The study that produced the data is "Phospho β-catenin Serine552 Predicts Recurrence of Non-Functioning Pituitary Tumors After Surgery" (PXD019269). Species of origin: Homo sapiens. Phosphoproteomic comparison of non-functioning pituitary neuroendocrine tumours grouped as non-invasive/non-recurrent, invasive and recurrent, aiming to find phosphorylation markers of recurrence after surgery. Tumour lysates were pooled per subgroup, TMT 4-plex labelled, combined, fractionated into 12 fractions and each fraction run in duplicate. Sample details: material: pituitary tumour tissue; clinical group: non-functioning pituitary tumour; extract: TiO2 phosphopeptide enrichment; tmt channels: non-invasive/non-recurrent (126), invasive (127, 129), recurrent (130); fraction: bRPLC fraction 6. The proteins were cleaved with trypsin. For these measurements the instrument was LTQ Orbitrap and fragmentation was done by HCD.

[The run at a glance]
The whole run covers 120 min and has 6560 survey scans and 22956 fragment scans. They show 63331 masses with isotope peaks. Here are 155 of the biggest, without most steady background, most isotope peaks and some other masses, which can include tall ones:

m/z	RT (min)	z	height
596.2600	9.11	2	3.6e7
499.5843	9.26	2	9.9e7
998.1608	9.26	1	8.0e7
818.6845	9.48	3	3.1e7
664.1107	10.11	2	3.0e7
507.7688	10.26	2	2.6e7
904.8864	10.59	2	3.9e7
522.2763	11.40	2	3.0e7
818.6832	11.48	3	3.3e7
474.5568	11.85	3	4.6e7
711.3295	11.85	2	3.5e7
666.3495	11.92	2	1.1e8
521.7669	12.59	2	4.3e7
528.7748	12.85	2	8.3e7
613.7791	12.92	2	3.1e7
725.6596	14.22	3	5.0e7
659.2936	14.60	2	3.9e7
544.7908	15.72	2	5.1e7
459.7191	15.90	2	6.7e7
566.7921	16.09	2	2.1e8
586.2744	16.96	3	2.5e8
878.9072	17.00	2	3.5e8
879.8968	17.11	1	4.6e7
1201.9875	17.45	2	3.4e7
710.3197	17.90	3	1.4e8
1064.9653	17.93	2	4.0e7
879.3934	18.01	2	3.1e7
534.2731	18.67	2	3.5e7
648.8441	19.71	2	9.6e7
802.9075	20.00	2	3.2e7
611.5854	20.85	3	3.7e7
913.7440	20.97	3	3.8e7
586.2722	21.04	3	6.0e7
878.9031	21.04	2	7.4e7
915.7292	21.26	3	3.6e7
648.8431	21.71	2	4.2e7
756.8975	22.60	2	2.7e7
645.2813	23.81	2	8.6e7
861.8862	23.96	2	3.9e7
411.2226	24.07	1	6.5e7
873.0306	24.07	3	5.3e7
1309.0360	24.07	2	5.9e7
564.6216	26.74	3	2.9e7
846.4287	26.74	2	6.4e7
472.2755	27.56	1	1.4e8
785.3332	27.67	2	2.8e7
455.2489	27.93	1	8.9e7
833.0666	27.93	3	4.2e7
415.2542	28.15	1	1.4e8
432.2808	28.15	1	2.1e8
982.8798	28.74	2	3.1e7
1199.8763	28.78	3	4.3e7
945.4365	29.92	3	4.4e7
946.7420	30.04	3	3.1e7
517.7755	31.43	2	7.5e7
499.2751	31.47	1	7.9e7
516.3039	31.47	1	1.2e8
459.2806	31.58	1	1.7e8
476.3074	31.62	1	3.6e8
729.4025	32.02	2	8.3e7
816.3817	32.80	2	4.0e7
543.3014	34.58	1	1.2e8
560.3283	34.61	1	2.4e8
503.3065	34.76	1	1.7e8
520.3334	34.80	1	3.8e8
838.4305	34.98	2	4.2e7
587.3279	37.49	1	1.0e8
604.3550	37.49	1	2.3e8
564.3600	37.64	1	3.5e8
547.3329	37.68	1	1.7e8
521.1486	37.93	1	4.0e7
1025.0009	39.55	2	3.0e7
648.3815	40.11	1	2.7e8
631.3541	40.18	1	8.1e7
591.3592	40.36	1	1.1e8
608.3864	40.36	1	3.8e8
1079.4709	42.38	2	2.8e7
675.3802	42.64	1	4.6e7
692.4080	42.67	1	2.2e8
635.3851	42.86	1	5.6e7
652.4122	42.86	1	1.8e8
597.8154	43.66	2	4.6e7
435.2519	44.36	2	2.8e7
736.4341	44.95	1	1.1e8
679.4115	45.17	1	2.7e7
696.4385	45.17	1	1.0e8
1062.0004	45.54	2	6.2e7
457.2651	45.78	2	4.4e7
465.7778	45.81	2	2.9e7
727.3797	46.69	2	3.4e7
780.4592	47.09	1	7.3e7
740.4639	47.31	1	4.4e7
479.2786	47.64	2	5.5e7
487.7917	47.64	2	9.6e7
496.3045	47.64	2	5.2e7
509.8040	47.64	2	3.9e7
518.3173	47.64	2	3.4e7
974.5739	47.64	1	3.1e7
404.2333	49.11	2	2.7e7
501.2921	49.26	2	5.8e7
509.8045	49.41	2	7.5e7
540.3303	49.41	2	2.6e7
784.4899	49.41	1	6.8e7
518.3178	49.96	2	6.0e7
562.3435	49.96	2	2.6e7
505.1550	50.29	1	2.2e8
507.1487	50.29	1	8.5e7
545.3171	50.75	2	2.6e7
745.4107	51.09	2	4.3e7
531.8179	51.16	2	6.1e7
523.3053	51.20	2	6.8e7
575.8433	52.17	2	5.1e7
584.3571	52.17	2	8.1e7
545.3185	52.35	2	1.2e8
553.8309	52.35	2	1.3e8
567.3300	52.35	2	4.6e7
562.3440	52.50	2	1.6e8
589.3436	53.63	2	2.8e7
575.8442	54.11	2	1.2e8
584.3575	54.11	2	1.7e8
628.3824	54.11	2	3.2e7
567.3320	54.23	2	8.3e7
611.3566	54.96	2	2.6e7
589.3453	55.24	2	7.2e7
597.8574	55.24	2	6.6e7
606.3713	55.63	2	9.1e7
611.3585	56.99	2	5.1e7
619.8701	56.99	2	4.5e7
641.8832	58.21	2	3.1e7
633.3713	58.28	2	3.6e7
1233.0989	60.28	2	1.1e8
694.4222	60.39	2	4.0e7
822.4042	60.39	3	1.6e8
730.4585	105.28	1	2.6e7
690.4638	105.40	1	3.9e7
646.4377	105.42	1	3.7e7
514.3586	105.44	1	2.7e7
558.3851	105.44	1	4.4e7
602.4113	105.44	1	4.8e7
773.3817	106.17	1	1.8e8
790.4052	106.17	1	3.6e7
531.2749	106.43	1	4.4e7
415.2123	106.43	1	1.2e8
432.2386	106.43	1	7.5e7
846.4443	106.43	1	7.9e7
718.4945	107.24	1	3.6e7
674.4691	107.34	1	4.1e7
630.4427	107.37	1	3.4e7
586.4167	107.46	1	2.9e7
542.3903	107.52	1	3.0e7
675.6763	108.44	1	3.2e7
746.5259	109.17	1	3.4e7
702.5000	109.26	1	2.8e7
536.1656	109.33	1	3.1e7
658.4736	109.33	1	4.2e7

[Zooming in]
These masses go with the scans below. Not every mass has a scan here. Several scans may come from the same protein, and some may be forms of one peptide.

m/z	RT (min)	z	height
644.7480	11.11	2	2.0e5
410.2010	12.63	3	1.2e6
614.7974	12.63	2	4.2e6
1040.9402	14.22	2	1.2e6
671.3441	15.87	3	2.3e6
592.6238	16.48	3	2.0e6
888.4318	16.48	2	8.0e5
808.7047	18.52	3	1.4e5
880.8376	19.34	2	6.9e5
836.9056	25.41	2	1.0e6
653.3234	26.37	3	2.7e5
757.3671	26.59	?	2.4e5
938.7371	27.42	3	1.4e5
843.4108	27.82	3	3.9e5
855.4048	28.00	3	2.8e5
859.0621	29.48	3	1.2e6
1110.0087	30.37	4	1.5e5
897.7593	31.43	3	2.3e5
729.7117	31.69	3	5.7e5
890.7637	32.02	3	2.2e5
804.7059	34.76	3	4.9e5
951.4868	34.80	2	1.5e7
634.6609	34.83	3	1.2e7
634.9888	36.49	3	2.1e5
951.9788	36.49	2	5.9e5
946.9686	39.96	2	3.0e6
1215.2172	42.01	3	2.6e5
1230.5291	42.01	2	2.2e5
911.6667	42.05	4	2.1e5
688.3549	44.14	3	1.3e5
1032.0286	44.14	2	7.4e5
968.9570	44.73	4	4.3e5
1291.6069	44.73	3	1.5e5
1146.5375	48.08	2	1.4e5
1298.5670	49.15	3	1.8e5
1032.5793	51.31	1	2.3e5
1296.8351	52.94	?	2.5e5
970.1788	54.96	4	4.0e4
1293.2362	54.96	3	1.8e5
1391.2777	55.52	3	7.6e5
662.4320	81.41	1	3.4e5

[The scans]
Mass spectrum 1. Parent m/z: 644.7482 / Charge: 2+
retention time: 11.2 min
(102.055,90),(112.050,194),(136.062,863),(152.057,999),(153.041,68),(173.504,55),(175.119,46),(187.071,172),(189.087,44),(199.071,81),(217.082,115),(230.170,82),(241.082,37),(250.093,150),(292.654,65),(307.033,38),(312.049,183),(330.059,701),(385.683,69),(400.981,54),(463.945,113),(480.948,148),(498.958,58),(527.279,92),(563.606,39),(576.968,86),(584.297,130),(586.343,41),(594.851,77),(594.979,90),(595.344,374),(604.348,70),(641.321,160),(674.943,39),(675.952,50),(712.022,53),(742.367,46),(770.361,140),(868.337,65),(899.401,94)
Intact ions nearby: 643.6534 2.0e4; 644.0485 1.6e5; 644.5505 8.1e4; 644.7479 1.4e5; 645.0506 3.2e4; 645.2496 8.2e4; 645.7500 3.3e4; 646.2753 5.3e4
Rank 1: (tmt)-GGGS(ph)GGGEESEG (prob. 90%)
Annotation:
187.071 y2-H2O
641.321 b7-H3PO4
770.361 b8-H3PO4
584.297 b6-H3PO4
899.401 b9-H3PO4
527.279 b5-H3PO4
102.055 Imm-E
230.170 cleaved tag
868.337 b8

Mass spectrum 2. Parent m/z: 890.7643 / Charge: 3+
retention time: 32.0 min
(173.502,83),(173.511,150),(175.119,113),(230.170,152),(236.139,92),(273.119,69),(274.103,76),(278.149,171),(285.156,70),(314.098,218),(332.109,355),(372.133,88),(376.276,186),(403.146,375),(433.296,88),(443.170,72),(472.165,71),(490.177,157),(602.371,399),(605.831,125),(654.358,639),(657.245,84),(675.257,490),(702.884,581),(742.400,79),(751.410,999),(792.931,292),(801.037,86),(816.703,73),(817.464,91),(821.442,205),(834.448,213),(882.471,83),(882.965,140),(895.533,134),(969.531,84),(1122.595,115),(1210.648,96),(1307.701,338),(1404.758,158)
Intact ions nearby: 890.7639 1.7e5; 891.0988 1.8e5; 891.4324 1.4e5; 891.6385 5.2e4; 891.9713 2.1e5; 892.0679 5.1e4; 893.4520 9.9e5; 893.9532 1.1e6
Rank 1: (ac)-SSDASQGVITT(ph)PPPPSMPHK(tmt)ER (prob. 98%)
Annotation:
751.410 y11²⁺
654.358 y9²⁺
702.884 y10²⁺
675.257 b7
403.146 b4
332.109 b3
1307.701 y9
792.931 y12-H3PO4²⁺
314.098 b3-H2O
1404.758 y10
490.177 b5
230.170 cleaved tag
895.533 y5
605.831 y8²⁺
175.119 y1
1210.648 y8
657.245 b7-H2O
742.400 y11-H2O²⁺
274.103 internal SDA
472.165 b5-H2O
285.156 internal QGV
273.119 internal SQG

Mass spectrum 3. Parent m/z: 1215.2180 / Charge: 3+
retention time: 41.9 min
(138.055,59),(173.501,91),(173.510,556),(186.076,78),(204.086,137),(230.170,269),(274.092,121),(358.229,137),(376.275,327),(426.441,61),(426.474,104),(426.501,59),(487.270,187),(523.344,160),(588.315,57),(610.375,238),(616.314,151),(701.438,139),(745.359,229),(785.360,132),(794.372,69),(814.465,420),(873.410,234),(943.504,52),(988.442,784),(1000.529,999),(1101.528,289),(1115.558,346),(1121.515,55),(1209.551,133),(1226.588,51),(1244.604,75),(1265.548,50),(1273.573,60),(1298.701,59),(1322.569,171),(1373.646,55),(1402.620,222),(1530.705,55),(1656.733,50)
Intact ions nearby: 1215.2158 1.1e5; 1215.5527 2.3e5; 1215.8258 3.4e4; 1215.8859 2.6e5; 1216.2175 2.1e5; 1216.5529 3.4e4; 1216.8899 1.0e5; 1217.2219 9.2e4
Rank 1: QEEEQDLDGEK(tmt)GPSSEGPEEEDGEGFSFK(tmt) (prob. 90%)
Annotation:
1000.529 y7
814.465 y5
1115.558 y8
376.275 y1
230.170 cleaved tag
610.375 y3
1322.569 b22²⁺
523.344 y2
1209.551 p-NH3³⁺
785.360 b12-H2O²⁺
1244.604 y9
794.372 b12²⁺
1373.646 y10
1530.705 b11
943.504 y6
1226.588 y9-H2O
1656.733 y13

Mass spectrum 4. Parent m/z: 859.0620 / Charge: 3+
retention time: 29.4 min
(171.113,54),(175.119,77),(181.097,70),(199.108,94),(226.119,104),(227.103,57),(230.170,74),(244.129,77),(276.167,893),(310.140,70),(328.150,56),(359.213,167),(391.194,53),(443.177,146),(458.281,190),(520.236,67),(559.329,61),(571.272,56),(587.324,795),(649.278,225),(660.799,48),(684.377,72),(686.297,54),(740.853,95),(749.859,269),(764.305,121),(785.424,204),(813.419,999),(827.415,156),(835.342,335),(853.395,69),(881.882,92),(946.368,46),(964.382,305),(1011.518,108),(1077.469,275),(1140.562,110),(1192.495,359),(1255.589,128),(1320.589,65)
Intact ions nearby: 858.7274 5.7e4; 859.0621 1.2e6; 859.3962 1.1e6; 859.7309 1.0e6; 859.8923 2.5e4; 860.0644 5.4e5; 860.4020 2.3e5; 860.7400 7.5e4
Rank 1: EVEPEPTEDK(tmt)DLEADEEDTR (prob. 99%)
Annotation:
276.167 y2
1192.495 y10
835.342 y7
964.382 y8
1077.469 y9
749.859 b11²⁺
649.278 y5
443.177 internal PTED
764.305 y6
740.853 b11-H2O²⁺
199.108 internal PT
175.119 y1
230.170 cleaved tag
181.097 internal PT-H2O
310.140 internal EPT-H2O
853.395 p-NH3³⁺
520.236 y4
227.103 internal EP
328.150 internal EPT
171.113 internal PT-CO
391.194 y3
946.368 y8-H2O

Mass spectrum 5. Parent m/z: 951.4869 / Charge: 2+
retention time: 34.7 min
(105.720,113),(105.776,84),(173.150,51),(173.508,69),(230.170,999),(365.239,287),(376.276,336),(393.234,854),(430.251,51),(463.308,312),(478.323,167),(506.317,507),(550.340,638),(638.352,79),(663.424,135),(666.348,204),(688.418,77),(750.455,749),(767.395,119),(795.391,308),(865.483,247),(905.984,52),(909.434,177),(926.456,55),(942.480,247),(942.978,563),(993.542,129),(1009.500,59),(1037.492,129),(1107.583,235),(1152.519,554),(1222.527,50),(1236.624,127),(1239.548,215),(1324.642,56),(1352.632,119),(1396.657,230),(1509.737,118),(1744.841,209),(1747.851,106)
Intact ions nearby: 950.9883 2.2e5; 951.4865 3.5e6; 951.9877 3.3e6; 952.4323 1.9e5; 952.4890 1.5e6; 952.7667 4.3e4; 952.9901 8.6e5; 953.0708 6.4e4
Rank 1: (tmt)-YIC(cam)ENQDSISSK(tmt) (prob. 99%)
Annotation:
230.170 cleaved tag
393.234 b1
750.455 y5
550.340 y3
942.978 p-NH3²⁺
1152.519 b7
506.317 b2
376.276 y1
463.308 y2
795.391 b4
365.239 a1
865.483 y6
942.480 p-H2O²⁺
1107.583 y8
1396.657 y10
1239.548 b8
666.348 b3
909.434 b5
478.323 a2
663.424 y4
993.542 y7
1037.492 b6
1236.624 y9
767.395 a4
1352.632 b9
1509.737 y11
638.352 a3
1009.500 a6
1324.642 a9
1222.527 b8-NH3

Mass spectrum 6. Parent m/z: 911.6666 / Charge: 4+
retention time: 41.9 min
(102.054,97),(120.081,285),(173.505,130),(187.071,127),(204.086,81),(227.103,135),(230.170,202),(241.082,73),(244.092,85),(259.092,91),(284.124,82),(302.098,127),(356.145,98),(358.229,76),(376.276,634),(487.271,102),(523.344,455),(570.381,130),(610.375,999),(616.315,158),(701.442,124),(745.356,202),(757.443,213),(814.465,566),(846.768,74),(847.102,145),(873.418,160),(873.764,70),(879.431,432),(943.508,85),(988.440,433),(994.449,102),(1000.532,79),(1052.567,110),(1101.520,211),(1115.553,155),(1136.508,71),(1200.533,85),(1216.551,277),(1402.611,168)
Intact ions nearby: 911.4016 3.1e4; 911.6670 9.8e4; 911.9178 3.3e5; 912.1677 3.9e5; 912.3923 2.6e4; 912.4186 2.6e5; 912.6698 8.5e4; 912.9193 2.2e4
The same neutral mass as scan 3, at another charge and at about the same time. Recurring here: scan 3's y1, y2, y3, y5, y6, y7 and y8.
Rank 1: QEEEQDLDGEK(tmt)GPSSEGPEEEDGEGFSFK(tmt) (prob. 90%)
Annotation:
610.375 y3
376.276 y1
814.465 y5
523.344 y2
120.081 Imm-F
757.443 y4
230.170 cleaved tag
1115.553 y8
227.103 internal PE
302.098 internal DGE
187.071 internal GE
994.449 b16²⁺
356.145 internal PEE
102.054 Imm-E
259.092 internal EE
1200.533 b20²⁺
943.508 y6
244.092 internal QD
284.124 internal EGP
1000.532 y7
241.082 b2-NH3

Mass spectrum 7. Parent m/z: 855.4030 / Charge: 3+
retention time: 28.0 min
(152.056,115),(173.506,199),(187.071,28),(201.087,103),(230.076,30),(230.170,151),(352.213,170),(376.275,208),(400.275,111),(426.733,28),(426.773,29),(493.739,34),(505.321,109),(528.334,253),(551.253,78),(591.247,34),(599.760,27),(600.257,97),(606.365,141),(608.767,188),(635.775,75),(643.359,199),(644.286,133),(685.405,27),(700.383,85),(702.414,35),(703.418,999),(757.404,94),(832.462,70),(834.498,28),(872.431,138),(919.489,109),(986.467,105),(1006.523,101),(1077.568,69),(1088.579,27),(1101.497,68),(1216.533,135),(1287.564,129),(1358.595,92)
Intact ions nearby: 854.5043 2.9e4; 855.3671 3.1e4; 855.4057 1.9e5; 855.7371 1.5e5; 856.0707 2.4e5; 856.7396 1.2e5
Rank 1: (tmt)-GLQDGGDNDDAAEASSEPTEK(tmt) (prob. 99%)
Annotation:
703.418 y4
528.334 b3
376.275 y1
643.359 b4
352.213 y4²⁺
230.170 cleaved tag
606.365 y3
872.431 b7
1216.533 b10
1287.564 b11
400.275 b2
919.489 y6
505.321 y2
986.467 b8
201.087 internal AE
1006.523 y7
757.404 b6
1358.595 b12
700.383 b5
832.462 y5
1077.568 y8
1101.497 b9
230.076 internal DN
187.071 internal DA
685.405 y4-H2O

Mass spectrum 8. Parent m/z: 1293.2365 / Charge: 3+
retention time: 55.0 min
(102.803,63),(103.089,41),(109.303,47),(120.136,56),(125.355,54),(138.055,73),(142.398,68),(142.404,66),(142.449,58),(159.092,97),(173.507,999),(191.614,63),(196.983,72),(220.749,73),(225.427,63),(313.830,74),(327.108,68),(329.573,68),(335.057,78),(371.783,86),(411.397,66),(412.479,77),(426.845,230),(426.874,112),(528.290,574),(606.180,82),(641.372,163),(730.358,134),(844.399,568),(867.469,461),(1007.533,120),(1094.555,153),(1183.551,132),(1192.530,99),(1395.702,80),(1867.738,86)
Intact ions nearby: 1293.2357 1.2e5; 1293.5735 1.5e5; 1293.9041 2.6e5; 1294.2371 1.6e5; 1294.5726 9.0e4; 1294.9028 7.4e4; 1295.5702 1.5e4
Rank 1: (tmt)-GAEQDNPNQYSWGENYAGSSGLMSAS(ph)PELGPAQR (prob. 90%)
Annotation:
528.290 y5
844.399 b6
867.469 y8
641.372 y6
1094.555 y11-H3PO4
730.358 b5
1183.551 b9
1007.533 y10-H3PO4
1192.530 y11
159.092 Imm-W
1395.702 y14-H3PO4

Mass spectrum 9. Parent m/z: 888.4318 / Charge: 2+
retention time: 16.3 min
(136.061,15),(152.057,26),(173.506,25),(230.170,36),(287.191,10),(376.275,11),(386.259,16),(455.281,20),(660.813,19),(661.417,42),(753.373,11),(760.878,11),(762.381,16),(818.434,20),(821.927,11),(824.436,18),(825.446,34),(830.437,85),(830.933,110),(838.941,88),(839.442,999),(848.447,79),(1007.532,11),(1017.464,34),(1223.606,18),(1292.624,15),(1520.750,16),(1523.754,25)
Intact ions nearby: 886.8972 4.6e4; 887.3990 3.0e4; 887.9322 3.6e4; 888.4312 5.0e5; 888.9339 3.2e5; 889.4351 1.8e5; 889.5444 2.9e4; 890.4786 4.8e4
Rank 1: (tmt)-GVS(ph)SESSGDREK(tmt) (prob. 98%)
Annotation:
839.442 p-H3PO4²⁺
661.417 y3
230.170 cleaved tag
1017.464 b9-H3PO4
455.281 b3-H3PO4
1223.606 y9
386.259 b2
1292.624 y10-H3PO4
376.275 y1
1007.532 y7
287.191 b1

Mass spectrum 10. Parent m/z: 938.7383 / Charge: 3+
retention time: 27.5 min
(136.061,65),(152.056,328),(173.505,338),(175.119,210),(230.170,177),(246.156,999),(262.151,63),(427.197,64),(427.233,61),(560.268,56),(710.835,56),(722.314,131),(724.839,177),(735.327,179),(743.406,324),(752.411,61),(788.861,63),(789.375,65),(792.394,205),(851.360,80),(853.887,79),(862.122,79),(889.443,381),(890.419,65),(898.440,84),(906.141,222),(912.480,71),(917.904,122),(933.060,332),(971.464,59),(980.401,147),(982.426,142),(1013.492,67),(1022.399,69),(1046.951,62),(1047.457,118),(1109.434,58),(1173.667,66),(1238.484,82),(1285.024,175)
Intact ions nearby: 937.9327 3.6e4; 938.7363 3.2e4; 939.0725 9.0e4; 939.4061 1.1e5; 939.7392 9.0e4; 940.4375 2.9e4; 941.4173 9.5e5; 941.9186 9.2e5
Rank 1: (tmt)-ESRQEEMNSQQEEEEMETDAR (prob. 90%)
Annotation:
246.156 y2
933.060 p-NH3³⁺
175.119 y1
230.170 cleaved tag
724.839 b10²⁺
1285.024 b19²⁺
980.401 y8
982.426 b14²⁺
722.314 y6
917.904 b13²⁺
1047.457 b15²⁺ M+1
1238.484 y10
851.360 y7
788.861 b11²⁺
1046.951 b15²⁺
971.464 b6-NH3
1109.434 y9
560.268 b7²⁺

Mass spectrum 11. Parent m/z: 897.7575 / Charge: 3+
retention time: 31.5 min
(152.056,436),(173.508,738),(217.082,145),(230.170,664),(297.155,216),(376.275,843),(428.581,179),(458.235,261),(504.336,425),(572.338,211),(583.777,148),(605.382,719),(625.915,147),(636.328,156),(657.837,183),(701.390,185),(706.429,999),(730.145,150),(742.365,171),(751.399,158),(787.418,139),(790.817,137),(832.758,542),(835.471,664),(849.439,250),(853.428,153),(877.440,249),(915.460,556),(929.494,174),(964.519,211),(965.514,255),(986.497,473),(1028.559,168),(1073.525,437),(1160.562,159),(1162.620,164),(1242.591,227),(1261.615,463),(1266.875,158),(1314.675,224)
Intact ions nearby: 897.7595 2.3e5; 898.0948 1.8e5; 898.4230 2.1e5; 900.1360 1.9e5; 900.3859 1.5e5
Rank 1: (tmt)-LQEEGEASSTTS(ph)PTEETTQK(tmt) (prob. 90%)
Annotation:
706.429 y4
376.275 y1
605.382 y3
230.170 cleaved tag
835.471 y5
915.460 b6
986.497 b7
1261.615 b10
1073.525 b8
504.336 y2
964.519 y6
1162.620 y8
1160.562 b9

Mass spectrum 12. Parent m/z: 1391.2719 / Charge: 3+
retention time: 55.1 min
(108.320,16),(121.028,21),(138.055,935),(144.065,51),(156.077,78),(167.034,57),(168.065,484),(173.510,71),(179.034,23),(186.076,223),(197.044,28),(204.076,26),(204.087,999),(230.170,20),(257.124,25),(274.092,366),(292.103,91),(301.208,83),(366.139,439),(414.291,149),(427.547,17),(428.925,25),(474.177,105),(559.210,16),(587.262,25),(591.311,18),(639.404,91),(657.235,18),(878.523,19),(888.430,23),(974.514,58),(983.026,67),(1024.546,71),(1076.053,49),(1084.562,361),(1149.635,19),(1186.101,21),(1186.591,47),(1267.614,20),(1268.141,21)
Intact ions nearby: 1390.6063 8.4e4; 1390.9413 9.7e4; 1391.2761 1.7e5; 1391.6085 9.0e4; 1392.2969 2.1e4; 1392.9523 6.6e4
Rank 1: (tmt)-ALPQPQN(HexNAc4Hex5NeuAc2)VTSLLGC(cam)TH as its M+2 isotope (prob. 90%)
Annotation:
204.087 oxonium HexNAc
138.055 oxonium HexNAc fragment
168.065 oxonium HexNAc-2H2O
366.139 oxonium HexHexNAc
274.092 oxonium NeuAc-H2O
1084.562 Y1²⁺
186.076 oxonium HexNAc-H2O
414.291 b2
474.177 y4
292.103 oxonium NeuAc
639.404 b4
301.208 b1
156.077 y1
983.026 Y0²⁺
144.065 oxonium HexNAc fragment
587.262 y5
257.124 y2
888.430 y8
1186.101 Y2²⁺
230.170 cleaved tag
657.235 oxonium HexHexNAcNeuAc

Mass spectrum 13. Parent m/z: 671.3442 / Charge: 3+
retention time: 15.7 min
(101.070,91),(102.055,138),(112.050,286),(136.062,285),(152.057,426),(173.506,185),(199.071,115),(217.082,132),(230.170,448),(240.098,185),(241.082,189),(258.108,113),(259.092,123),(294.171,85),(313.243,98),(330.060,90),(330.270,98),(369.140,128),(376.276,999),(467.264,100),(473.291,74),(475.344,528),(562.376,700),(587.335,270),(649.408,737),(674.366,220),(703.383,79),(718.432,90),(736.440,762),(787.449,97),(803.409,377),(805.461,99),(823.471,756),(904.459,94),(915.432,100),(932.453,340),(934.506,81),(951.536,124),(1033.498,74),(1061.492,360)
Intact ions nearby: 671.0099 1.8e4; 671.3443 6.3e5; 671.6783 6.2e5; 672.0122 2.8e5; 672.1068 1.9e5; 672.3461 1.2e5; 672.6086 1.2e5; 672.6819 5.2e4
Rank 1: NDK(tmt)SEEEQSSSSVK(tmt) (prob. 99%)
Annotation:
376.276 y1
736.440 y5
823.471 y6
649.408 y4
562.376 y3
475.344 y2
230.170 cleaved tag
803.409 b5
1061.492 b7
932.453 b6
587.335 b3
674.366 b4
241.082 internal EE-H2O
240.098 internal EQ-H2O
102.055 Imm-E
217.082 internal SE
951.536 y7
259.092 internal EE
199.071 internal SE-H2O
258.108 internal EQ
467.264 y7-H2O²⁺
915.432 b6-NH3
805.461 y6-H2O
904.459 a6
101.070 Imm-Q
718.432 y5-H2O
294.171 b3²⁺
934.506 y7-NH3
703.383 internal K(tmt)SEE
473.291 internal DK(tmt)
1033.498 a7

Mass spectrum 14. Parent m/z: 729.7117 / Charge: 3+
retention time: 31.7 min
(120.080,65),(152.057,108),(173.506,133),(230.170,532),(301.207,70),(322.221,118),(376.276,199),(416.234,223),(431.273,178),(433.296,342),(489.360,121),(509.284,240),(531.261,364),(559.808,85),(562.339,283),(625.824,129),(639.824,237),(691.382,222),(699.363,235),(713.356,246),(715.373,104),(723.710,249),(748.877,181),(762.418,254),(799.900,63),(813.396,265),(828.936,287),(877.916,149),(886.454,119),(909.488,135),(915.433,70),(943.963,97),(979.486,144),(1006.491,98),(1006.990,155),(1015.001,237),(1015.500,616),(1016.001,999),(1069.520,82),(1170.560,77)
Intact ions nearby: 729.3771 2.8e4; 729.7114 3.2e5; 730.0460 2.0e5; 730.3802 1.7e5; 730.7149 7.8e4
Rank 1: (tmt)-ADDK(tmt)ETC(cam)FAEEGK(tmt) (prob. 99%)
Annotation:
230.170 cleaved tag
531.261 b3
433.296 y2
828.936 y10²⁺
562.339 y3
813.396 b10²⁺
762.418 y5
723.710 p-H2O³⁺
713.356 b8²⁺
509.284 b5²⁺
639.824 b7²⁺
416.234 b2
691.382 y4
376.276 y1
748.877 b9²⁺
877.916 b11²⁺
909.488 y6
886.454 y11²⁺
943.963 y12²⁺
559.808 b6²⁺
1069.520 y7
1170.560 y8
301.207 b1
120.080 Imm-F

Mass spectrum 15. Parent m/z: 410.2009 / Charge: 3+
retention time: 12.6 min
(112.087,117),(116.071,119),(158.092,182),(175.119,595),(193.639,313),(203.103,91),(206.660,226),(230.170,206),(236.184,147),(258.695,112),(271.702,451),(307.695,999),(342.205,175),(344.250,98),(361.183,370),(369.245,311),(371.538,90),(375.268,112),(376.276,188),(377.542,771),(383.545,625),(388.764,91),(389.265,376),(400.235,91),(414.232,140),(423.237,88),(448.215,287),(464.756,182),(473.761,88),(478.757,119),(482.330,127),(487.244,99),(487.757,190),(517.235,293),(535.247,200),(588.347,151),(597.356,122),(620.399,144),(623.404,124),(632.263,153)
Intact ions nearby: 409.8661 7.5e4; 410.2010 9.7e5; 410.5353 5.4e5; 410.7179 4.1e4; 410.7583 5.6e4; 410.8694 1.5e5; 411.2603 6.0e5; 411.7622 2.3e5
Rank 1: (tmt)-RLDS(ph)SGER (prob. 98%)
Annotation:
307.695 b3²⁺
377.542 p-H3PO4³⁺
175.119 y1
361.183 y3
193.639 b1²⁺
517.235 y5-H3PO4
448.215 y4
230.170 cleaved tag
158.092 y1-NH3
342.205 b4-H3PO4²⁺
632.263 y6-H3PO4
414.232 b6-H3PO4²⁺
482.330 b2-NH3
597.356 b3-NH3
478.757 b7-H3PO4²⁺
112.087 Imm-R-NH3

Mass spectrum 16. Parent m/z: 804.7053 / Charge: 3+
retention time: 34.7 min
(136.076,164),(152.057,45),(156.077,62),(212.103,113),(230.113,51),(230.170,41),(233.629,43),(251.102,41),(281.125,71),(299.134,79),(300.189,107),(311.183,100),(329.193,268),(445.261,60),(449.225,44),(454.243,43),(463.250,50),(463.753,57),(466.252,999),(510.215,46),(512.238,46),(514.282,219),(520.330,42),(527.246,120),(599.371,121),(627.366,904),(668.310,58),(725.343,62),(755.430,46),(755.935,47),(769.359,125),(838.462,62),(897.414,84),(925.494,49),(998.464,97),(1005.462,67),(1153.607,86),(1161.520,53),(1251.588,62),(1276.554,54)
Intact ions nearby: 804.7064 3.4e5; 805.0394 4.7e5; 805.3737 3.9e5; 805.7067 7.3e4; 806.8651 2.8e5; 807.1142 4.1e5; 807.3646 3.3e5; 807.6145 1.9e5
Rank 1: (tmt)-SQS(ph)LPNSLDYTQTSDPGRH (prob. 95%)
Annotation:
466.252 y4
627.366 b4-H3PO4
514.282 b3-H3PO4
136.076 Imm-Y
769.359 y7
527.246 internal PNSLD
212.103 internal PN
311.183 internal PGR
998.464 y9
1153.607 b9-H3PO4
897.414 y8
299.134 internal PNS
281.125 internal PNS-H2O
1005.462 b7-H2O
1251.588 b9
838.462 b6-H3PO4
156.077 y1
725.343 b4
445.261 b2
668.310 y6
1276.554 y11
1161.520 y10
230.113 internal TQ
925.494 b7-H3PO4
449.225 y4-NH3
233.629 y4²⁺
230.170 cleaved tag

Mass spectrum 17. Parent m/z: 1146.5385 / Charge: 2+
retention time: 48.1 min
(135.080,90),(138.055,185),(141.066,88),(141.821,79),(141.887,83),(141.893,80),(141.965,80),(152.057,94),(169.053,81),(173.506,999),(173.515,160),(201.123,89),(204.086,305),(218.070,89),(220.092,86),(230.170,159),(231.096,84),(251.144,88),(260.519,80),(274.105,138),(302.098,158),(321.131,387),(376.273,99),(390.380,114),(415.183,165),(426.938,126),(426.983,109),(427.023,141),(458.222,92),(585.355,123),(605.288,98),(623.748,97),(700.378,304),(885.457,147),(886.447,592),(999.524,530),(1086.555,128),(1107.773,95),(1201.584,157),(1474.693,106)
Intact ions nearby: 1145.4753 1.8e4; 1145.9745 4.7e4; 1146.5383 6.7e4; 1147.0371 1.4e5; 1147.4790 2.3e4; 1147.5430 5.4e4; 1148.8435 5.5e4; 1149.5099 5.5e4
Rank 1: (tmt)-NLQDGQ(deam)ISDTGDLGEDIASN (prob. 90%)
Annotation:
886.447 b6
999.524 b7
700.378 b4
415.183 internal DGQ(deam)I
230.170 cleaved tag
302.098 internal DGQ(deam)
1201.584 b9
274.105 y3-NH3
1086.555 b8
585.355 b3
1474.693 b12
220.092 y2

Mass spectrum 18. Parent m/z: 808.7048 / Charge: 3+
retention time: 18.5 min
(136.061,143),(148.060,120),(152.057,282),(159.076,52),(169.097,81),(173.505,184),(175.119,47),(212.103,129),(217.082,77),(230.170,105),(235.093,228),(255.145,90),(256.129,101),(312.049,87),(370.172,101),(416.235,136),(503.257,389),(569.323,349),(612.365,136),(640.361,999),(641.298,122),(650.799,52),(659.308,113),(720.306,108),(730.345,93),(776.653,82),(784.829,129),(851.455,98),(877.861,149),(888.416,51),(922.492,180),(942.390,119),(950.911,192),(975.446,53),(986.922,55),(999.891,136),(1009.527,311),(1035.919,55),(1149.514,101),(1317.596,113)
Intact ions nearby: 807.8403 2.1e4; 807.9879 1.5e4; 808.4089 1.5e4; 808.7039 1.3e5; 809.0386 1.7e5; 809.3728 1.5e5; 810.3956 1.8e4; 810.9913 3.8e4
Rank 1: (tmt)-GGPGAAPGGASPASSSSAASS(ph)PSSGR (prob. 80%); (tmt)-GGPGAAPGGASPASSSSAAS(ph)SPSSGR (prob. 10%)
Annotation (best match):
640.361 b6
503.257 y5
569.323 b5
1009.527 b11
922.492 b10
612.365 a6
212.103 internal GPG
659.308 y7-H3PO4
1317.596 y15-H3PO4
230.170 cleaved tag
256.129 internal ASP
1149.514 y13-H3PO4
370.172 internal PGGAS
851.455 b9
730.345 y8-H3PO4
169.097 internal AP
975.446 y11-H3PO4
159.076 internal AS
888.416 y10-H3PO4
175.119 y1

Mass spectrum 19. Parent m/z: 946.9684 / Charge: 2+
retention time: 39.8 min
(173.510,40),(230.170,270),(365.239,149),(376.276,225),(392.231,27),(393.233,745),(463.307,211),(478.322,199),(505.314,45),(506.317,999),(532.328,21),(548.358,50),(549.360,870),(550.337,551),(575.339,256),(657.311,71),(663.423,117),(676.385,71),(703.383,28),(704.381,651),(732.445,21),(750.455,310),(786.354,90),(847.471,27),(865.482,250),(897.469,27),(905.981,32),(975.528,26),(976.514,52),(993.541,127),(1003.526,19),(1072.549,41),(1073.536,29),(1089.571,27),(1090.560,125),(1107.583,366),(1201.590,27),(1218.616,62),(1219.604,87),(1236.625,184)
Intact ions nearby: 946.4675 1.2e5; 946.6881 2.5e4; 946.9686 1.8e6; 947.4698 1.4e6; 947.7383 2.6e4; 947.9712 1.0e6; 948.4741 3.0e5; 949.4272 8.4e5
Relative to scan 5, this peptide measures about 9.04 Da lighter. Shared peaks include that scan's y2, y3, y4, y5, y6, y7, y8 and y9. Shifted by that mass: that scan's b3 to 657.311, b4 to 786.354.
Rank 1: (tmt)-YIC(triox)ENQDSISSK(tmt) (prob. 90%)
Annotation:
506.317 b2
393.233 b1
550.337 y3
1107.583 y8
750.455 y5
230.170 cleaved tag
865.482 y6
376.276 y1
463.307 y2
478.322 a2
1236.625 y9
365.239 a1
993.541 y7
1090.560 y8-NH3
663.423 y4
786.354 b4
1219.604 y9-NH3
657.311 b3
1218.616 y9-H2O
976.514 y7-NH3
847.471 y6-H2O
1089.571 y8-H2O
975.528 y7-H2O
732.445 y5-H2O
532.328 y3-H2O

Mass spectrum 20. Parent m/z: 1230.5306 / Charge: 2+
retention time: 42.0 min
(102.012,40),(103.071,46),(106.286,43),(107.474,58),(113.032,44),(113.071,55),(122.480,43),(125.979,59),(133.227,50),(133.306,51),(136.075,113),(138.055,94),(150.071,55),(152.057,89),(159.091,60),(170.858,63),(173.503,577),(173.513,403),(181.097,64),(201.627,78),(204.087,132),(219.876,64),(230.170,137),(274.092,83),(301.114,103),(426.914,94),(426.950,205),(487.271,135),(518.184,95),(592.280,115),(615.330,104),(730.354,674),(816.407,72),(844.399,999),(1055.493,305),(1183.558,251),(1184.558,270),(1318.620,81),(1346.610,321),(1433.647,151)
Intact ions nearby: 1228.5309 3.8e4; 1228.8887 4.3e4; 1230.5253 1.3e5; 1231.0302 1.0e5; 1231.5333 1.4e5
Against scan 8, this peptide measures about 1417.64 Da lighter. Shared peaks include scan 8's b5, b6 and b9.
Rank 1: (tmt)-GAEQDNPNQYSWGENYAGSSG (prob. 90%)
Annotation:
844.399 b6
730.354 b5
1346.610 b10
1055.493 b8
1184.558 b9 M+1
1183.558 b9
1433.647 b11
230.170 cleaved tag
487.271 b3
136.075 Imm-Y
615.330 b4
301.114 internal GEN
1318.620 a10
816.407 a6
159.091 Imm-W

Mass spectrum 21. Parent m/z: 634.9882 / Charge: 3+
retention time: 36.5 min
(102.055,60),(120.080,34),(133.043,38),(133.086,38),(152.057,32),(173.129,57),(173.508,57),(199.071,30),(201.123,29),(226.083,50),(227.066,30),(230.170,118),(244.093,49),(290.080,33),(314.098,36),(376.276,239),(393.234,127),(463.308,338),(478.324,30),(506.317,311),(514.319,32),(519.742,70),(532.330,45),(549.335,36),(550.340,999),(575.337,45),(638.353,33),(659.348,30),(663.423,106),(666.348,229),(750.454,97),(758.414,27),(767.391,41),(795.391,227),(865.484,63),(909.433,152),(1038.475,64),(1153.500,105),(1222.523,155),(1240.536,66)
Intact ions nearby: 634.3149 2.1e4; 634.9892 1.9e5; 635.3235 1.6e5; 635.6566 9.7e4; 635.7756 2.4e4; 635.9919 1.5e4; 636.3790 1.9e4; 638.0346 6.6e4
Relative to scan 5, this peptide measures about 0.98 Da heavier. The peaks in common include scan 5's b4, b5, y1, y2, y3, y4, y5 and y6. Shifted by that mass: that scan's b6 to 1038.475, b7 to 1153.500, b8 to 1240.536.
Rank 1: (tmt)-YIC(cam)ENQ(deam)DSISSK(tmt) (prob. 95%)
Annotation:
550.340 y3
463.308 y2
506.317 b2
376.276 y1
666.348 b3
795.391 b4
1222.523 b8-H2O
909.433 b5
393.234 b1
230.170 cleaved tag
663.423 y4
1153.500 b7
750.454 y5
1240.536 b8
1038.475 b6
865.484 y6
102.055 Imm-E
173.129 internal SI-CO
226.083 internal EN-H2O
244.093 internal EN
532.330 y3-H2O
767.391 a4
133.043 Imm-C(cam)
638.353 a3
290.080 internal C(cam)E
478.324 a2
201.123 internal SI

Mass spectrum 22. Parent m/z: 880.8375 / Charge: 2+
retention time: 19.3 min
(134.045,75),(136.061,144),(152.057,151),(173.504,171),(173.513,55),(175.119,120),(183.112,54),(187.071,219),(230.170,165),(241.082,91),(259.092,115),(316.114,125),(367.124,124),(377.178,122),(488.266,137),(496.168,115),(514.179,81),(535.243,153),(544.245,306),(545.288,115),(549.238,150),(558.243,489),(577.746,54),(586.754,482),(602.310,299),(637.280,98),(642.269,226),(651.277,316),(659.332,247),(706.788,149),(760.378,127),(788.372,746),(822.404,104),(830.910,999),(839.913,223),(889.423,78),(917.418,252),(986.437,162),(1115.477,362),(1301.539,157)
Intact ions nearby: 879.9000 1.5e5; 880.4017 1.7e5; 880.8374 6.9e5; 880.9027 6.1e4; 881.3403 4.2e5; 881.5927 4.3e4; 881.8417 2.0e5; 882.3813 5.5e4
Rank 1: (tmt)-GGGSGGGEES(ph)EGEEVD (prob. 99%)
Annotation:
788.372 b8
1115.477 b11-H3PO4
602.310 b6
917.418 b9
659.332 b7
230.170 cleaved tag
986.437 b10-H3PO4
1301.539 b13-H3PO4
488.266 b4
760.378 a8
316.114 internal GEE
545.288 b5
889.423 a9
134.045 y1

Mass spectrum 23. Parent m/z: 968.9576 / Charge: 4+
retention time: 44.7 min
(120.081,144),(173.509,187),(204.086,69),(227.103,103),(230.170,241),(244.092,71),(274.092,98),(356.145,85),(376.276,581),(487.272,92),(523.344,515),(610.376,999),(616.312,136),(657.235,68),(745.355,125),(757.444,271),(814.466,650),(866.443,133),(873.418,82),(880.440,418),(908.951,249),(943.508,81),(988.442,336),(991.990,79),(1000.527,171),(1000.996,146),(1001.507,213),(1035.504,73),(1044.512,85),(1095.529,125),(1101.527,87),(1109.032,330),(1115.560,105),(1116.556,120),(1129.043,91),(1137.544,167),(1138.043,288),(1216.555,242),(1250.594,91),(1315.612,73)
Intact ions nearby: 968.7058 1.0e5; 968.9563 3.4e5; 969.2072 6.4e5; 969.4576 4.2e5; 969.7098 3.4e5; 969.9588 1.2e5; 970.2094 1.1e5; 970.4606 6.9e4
Compared with scan 6, the neutral mass is about 229.16 Da heavier. Shared peaks include that scan's y1, y2, y3, y4, y5, y6, y7 and y8. Moved by the same mass, divided by the ion's charge: that scan's b16²⁺ to 1109.032.
Rank 1: (tmt)-QEEEQDLDGEK(tmt)GPSSEGPEEEDGEGFSFK(tmt) (prob. 99%)
Annotation:
610.376 y3
814.466 y5
376.276 y1
523.344 y2
880.440 b11²⁺
988.442 b6
1109.032 b16²⁺
1138.043 b17²⁺ M+1
757.444 y4
908.951 b12²⁺
1216.555 b8
230.170 cleaved tag
1000.527 y7
1137.544 b17²⁺
1000.996 b14²⁺
120.081 Imm-F
616.312 b3
745.355 b4
1116.556 y8 M+1
1115.560 y8
227.103 internal PE
487.272 b2
1250.594 b19²⁺
1101.527 b7
356.145 internal PEE
1044.512 b15²⁺
873.418 b5
943.508 y6
991.990 b14-H2O²⁺
1035.504 b15-H2O²⁺
244.092 internal QD
657.235 internal PEEEDG

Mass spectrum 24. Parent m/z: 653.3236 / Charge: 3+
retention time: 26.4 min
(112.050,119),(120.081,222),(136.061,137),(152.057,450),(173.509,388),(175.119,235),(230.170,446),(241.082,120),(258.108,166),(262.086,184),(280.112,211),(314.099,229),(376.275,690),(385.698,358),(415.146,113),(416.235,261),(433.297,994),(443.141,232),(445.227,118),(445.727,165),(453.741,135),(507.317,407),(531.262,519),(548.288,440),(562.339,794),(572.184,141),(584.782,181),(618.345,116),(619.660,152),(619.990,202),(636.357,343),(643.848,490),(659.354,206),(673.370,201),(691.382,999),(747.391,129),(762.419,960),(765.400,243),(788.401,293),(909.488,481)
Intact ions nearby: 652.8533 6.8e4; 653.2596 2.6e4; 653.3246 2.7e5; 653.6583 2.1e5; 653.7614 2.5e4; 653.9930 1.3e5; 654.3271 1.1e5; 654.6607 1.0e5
Against scan 14, this peptide measures about 229.16 Da lighter. Recurring here: that scan's y1, y2, y3, y4, y5 and y6. Moved by the same mass, divided by the ion's charge: scan 14's b6²⁺ to 445.227.
Rank 1: ADDK(tmt)ETC(cam)FAEEGK(tmt) (prob. 99%)
Annotation:
691.382 y4
433.297 y2
762.419 y5
562.339 y3
376.275 y1
909.488 y6
230.170 cleaved tag
385.698 b5-H2O²⁺
788.401 b5
120.081 Imm-F
659.354 b4
673.370 y4-H2O
262.086 internal TC(cam)
445.227 b6²⁺

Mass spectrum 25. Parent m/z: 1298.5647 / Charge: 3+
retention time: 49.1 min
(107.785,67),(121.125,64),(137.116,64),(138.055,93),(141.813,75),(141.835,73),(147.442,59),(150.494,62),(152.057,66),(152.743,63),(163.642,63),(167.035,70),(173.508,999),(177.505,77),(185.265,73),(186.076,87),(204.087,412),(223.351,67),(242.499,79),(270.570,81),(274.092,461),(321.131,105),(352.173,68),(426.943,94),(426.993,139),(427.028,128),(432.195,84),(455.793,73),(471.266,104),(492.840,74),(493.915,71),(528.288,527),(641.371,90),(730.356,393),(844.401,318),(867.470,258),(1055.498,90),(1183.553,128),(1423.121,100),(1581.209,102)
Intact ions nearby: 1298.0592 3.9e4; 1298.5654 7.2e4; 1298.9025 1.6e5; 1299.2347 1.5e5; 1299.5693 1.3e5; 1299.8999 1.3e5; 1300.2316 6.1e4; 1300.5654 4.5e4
Rank 1: (tmt)-GAEQDNPNQYSWGENYAGSSGLM(ox)SAS(ph)PELGPAQR (prob. 35%); (tmt)-GAEQDNPNQYSWGENYAGSSGLM(ox)S(ph)ASPELGPAQR (prob. 5%); (tmt)-GAEQDNPNQYS(ph)WGENYAGSSGLM(ox)SASPELGPAQR (prob. 5%)
Annotation (best match):
528.288 y5
730.356 b5
844.401 b6
867.470 y8
1183.553 b9
471.266 y4
641.371 y6
1055.498 b8

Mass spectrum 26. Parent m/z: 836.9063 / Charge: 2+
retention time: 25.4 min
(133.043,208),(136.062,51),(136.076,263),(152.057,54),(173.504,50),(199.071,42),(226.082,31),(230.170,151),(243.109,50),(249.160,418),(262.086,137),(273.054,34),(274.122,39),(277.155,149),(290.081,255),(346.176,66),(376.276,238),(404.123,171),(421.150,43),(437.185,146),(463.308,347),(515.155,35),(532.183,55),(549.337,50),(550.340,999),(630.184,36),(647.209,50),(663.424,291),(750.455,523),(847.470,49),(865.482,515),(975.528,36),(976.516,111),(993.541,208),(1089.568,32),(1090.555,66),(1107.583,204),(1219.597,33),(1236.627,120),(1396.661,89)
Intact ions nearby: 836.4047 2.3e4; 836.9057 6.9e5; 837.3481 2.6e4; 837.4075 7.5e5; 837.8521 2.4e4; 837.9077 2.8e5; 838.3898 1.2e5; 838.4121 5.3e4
Against scan 5, the neutral mass is about 229.16 Da lighter. Shared peaks include that scan's y3, y4, y5, y6, y7, y8, y9 and y10. Moved by the same mass: that scan's b2 to 277.155, b3 to 437.185.
Rank 1: YIC(cam)ENQDSISSK(tmt) (prob. 99%)
Annotation:
550.340 y3
750.455 y5
865.482 y6
249.160 a2
463.308 y2
663.424 y4
136.076 Imm-Y
290.081 internal C(cam)E
376.276 y1
993.541 y7
133.043 Imm-C(cam)
1107.583 y8
404.123 internal C(cam)EN
230.170 cleaved tag
277.155 b2
437.185 b3
262.086 internal C(cam)E-CO
1236.627 y9
976.516 y7-NH3
1396.661 y10
1090.555 y8-NH3
532.183 internal C(cam)ENQ
243.109 internal NQ
847.470 y6-H2O
274.122 internal IC(cam)
975.528 y7-H2O
1219.597 y9-NH3
1089.568 y8-H2O

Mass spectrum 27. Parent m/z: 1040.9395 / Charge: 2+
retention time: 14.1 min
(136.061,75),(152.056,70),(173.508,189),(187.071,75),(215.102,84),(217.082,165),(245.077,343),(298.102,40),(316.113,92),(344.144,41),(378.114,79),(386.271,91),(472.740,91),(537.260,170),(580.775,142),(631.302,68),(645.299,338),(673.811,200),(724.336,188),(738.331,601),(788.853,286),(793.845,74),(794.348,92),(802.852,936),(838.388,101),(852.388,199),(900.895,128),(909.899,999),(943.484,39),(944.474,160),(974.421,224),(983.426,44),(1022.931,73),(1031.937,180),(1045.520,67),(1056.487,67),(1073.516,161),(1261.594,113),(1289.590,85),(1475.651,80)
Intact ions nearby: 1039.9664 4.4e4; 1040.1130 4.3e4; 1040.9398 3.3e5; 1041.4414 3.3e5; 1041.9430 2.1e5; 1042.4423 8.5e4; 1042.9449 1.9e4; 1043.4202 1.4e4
Rank 1: (tmt)-RGGGSGGGEESEGEEVDED (prob. 99%)
Annotation:
909.899 b17²⁺
802.852 b15²⁺
738.331 b14²⁺
245.077 y2-H2O
645.299 b12²⁺
974.421 b18²⁺
673.811 b13²⁺
852.388 b16²⁺
1031.937 p-H2O²⁺
537.260 b10²⁺
217.082 internal ES
1073.516 b10
944.474 b9
580.775 b11²⁺
900.895 b17-H2O²⁺
1261.594 a12
316.113 internal GEE
794.348 b15-H2O²⁺ M+1
472.740 b9²⁺
386.271 b1
1289.590 b12
215.102 internal VD
1475.651 b14
378.114 y3
187.071 internal GE
793.845 b15-H2O²⁺
1045.520 a10
1056.487 b10-NH3
344.144 internal EVD
298.102 internal GEE-H2O

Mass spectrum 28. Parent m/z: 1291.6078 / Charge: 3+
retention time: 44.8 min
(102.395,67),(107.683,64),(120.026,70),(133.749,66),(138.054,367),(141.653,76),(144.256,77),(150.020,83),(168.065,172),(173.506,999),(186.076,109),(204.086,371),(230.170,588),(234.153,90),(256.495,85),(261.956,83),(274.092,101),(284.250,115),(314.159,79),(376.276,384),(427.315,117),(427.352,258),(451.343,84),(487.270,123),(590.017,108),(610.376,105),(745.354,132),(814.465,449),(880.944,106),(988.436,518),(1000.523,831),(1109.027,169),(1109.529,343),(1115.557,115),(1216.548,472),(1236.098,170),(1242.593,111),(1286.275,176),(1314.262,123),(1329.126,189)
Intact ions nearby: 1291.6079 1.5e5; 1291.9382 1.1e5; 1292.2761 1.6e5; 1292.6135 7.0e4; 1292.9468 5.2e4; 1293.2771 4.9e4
The same neutral mass as scan 23, at another charge and at about the same time. The peaks in common include scan 23's b6, b8, b16²⁺, y1, y3, y5, y7 and y8.
Rank 1: (tmt)-QEEEQDLDGEK(tmt)GPSSEGPEEEDGEGFSFK(tmt) (prob. 90%)
Annotation:
1000.523 y7
230.170 cleaved tag
988.436 b6
1216.548 b8
814.465 y5
376.276 y1
1109.529 b16²⁺ M+1
1329.126 y21²⁺
1236.098 y19²⁺
1109.027 b16²⁺
745.354 b4
487.270 b2
1115.557 y8
610.376 y3

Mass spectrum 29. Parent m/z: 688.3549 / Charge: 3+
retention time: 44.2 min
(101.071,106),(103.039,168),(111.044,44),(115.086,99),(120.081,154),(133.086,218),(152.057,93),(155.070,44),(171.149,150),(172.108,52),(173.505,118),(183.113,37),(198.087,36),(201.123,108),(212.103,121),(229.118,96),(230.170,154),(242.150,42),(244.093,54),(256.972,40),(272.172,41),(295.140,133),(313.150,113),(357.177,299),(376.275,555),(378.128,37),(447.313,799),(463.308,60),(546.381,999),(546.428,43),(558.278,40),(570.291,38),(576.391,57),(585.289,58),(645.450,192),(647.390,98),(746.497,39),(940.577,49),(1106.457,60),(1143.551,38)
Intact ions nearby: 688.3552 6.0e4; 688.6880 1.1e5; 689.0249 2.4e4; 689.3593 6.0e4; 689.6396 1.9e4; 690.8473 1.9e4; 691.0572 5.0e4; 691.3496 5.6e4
Rank 1: LDQLDGSFDDPNTVVAK(tmt) (prob. 99%)
Annotation:
546.381 y3
447.313 y2
376.275 y1
357.177 b3
645.450 y4
120.081 Imm-F
230.170 cleaved tag
295.140 internal PNT-H2O
212.103 internal PN
313.150 internal PNT
201.123 a2
101.071 Imm-Q
229.118 b2
1106.457 b10
585.289 b5
244.093 internal DQ
242.150 internal QL
746.497 y5
378.128 internal FDD

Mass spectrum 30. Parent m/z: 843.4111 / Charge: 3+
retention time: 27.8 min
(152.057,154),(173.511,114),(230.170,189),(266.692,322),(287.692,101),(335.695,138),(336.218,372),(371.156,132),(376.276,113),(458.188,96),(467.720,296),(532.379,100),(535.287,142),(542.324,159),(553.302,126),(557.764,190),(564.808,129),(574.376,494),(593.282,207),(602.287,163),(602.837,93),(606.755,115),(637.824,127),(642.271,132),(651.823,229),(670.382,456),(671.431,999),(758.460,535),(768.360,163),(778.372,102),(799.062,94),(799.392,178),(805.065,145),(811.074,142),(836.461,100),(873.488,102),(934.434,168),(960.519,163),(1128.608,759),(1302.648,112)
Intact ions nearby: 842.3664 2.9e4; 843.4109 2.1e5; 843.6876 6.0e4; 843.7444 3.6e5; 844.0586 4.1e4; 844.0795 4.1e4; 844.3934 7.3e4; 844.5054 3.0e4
Rank 1: (tmt)-RS(ph)SQPS(ph)PTAVPASDSPPTK(tmt) (prob. 50%); (tmt)-RSS(ph)QPS(ph)PTAVPASDSPPTK(tmt) (prob. 50%)
Annotation (best match):
671.431 y4
1128.608 y9
758.460 y5
574.376 y3
670.382 b4-H3PO4
336.218 y4²⁺
467.720 b6-H3PO4²⁺
651.823 b10-H3PO4²⁺
230.170 cleaved tag
934.434 b6-H3PO4
960.519 y7
768.360 b4
602.287 b9-H3PO4²⁺
542.324 b3-H3PO4
335.695 b4-H3PO4²⁺
371.156 internal PASD
642.271 b9-H2O²⁺
564.808 y9²⁺
606.755 b8-H2O²⁺
376.276 y1
1302.648 b10-H3PO4
873.488 y6
287.692 y3²⁺
458.188 internal PASDS

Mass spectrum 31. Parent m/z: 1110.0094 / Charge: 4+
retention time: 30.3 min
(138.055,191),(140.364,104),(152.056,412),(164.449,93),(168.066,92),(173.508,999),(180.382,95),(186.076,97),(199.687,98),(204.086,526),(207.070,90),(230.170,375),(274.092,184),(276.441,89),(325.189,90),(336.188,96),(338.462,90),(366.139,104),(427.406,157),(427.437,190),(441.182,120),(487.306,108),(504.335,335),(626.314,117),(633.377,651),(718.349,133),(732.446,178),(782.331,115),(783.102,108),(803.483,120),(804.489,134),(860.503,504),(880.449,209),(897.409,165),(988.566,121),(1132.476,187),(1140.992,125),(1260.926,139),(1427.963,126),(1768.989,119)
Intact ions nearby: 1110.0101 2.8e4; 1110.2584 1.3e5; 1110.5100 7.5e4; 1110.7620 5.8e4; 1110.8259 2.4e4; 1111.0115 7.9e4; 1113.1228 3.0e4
Rank 1: (tmt)-ETPWHGQGQGQDQDQDQDQGQGPSQESAAEQGAVEK(tmt)Q (prob. 90%)
Annotation:
633.377 y3
860.503 y6
230.170 cleaved tag
504.335 y2
880.449 b5
732.446 y4
897.409 b14²⁺
718.349 b11²⁺
988.566 y7
803.483 y5
487.306 y2-NH3

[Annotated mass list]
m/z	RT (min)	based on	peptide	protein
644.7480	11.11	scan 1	(tmt)-GGGS(ph)GGGEESEG	PURB
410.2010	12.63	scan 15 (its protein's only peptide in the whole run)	(tmt)-RLDS(ph)SGER	HECTD1 (rests on one peptide)
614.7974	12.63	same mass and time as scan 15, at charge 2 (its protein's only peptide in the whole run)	(tmt)-RLDS(ph)SGER	HECTD1 (rests on one peptide)
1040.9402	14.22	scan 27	(tmt)-RGGGSGGGEESEGEEVDED	PURB
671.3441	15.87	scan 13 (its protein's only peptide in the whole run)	NDK(tmt)SEEEQSSSSVK(tmt)	HNRNPC (rests on one peptide)
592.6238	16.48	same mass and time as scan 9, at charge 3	(tmt)-GVS(ph)SESSGDREK(tmt)	SF3B2
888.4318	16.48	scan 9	(tmt)-GVS(ph)SESSGDREK(tmt)	SF3B2
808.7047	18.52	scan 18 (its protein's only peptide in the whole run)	(tmt)-GGPGAAPGGASPASSSSAASS(ph)PSSGR (site uncertain)	KLF16 (rests on one peptide)
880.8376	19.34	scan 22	(tmt)-GGGSGGGEES(ph)EGEEVD	PURB
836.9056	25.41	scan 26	YIC(cam)ENQDSISSK(tmt)	ALB
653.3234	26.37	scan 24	ADDK(tmt)ETC(cam)FAEEGK(tmt)	ALB
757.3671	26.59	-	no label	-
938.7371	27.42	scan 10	(tmt)-ESRQEEMNSQQEEEEMETDAR	SF3B2
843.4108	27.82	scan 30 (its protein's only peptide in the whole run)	(tmt)-RS(ph)SQPS(ph)PTAVPASDSPPTK(tmt) (site uncertain)	MAP7D1 (rests on one peptide)
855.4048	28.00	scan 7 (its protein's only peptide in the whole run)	(tmt)-GLQDGGDNDDAAEASSEPTEK(tmt)	SSH3 (rests on one peptide)
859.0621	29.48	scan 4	EVEPEPTEDK(tmt)DLEADEEDTR	EIF2S2
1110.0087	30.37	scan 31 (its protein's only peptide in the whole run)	(tmt)-ETPWHGQGQGQDQDQDQDQGQGPSQESAAEQGAVEK(tmt)Q	SYPL2 (rests on one peptide)
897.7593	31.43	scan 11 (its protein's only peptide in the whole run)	(tmt)-LQEEGEASSTTS(ph)PTEETTQK(tmt)	AR (rests on one peptide)
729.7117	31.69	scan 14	(tmt)-ADDK(tmt)ETC(cam)FAEEGK(tmt)	ALB
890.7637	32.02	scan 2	(ac)-SSDASQGVITT(ph)PPPPSMPHK(tmt)ER	ADD3
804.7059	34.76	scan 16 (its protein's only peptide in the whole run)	(tmt)-SQS(ph)LPNSLDYTQTSDPGRH	RMDN3 (rests on one peptide)
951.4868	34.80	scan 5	(tmt)-YIC(cam)ENQDSISSK(tmt)	ALB
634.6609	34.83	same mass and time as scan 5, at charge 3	(tmt)-YIC(cam)ENQDSISSK(tmt)	ALB
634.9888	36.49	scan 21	(tmt)-YIC(cam)ENQ(deam)DSISSK(tmt)	ALB
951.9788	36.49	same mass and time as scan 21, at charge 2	(tmt)-YIC(cam)ENQ(deam)DSISSK(tmt)	ALB
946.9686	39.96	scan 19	(tmt)-YIC(triox)ENQDSISSK(tmt)	ALB
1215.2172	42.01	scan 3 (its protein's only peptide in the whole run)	QEEEQDLDGEK(tmt)GPSSEGPEEEDGEGFSFK(tmt)	MXRA7 (rests on one peptide)
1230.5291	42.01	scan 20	(tmt)-GAEQDNPNQYSWGENYAGSSG	PANK4
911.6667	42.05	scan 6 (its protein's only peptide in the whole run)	QEEEQDLDGEK(tmt)GPSSEGPEEEDGEGFSFK(tmt)	MXRA7 (rests on one peptide)
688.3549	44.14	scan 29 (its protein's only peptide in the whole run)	LDQLDGSFDDPNTVVAK(tmt)	HOOK1 (rests on one peptide)
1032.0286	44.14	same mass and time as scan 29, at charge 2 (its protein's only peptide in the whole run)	LDQLDGSFDDPNTVVAK(tmt)	HOOK1 (rests on one peptide)
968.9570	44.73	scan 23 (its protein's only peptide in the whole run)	(tmt)-QEEEQDLDGEK(tmt)GPSSEGPEEEDGEGFSFK(tmt)	MXRA7 (rests on one peptide)
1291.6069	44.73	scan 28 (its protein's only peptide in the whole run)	(tmt)-QEEEQDLDGEK(tmt)GPSSEGPEEEDGEGFSFK(tmt)	MXRA7 (rests on one peptide)
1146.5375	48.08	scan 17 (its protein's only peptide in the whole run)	(tmt)-NLQDGQ(deam)ISDTGDLGEDIASN	KIF21A (rests on one peptide)
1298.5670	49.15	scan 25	(tmt)-GAEQDNPNQYSWGENYAGSSGLM(ox)SAS(ph)PELGPAQR (only a guess)	PANK4, if the peptide is right
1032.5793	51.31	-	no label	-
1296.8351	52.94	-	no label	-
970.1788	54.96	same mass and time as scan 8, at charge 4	(tmt)-GAEQDNPNQYSWGENYAGSSGLMSAS(ph)PELGPAQR	PANK4
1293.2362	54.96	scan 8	(tmt)-GAEQDNPNQYSWGENYAGSSGLMSAS(ph)PELGPAQR	PANK4
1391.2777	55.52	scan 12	(tmt)-ALPQPQN(HexNAc4Hex5NeuAc2)VTSLLGC(cam)TH as its M+2 isotope	HPX
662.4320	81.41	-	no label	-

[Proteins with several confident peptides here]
- Scans 1, 22 and 27: 3 peptides of Transcriptional regulator protein Pur-beta (PURB, Q96QR8). These scans cover residues 294-312 of its 312 residues.
- Scans 5, 14, 19, 21, 24 and 26: 2 peptides of Albumin (ALB, P02768). These scans cover residues 287-298 and 585-597 of its 609 residues.
- Scans 8 and 20: 2 peptides of 4'-phosphopantetheine phosphatase (PANK4, Q9NVE7). These scans cover residues 368-401 of its 773 residues. Scan 25 may belong here too.
- Scans 9 and 10: 2 peptides of Splicing factor 3B subunit 2 (SF3B2, Q13435). These scans cover residues 281-301 and 341-352 of its 895 residues.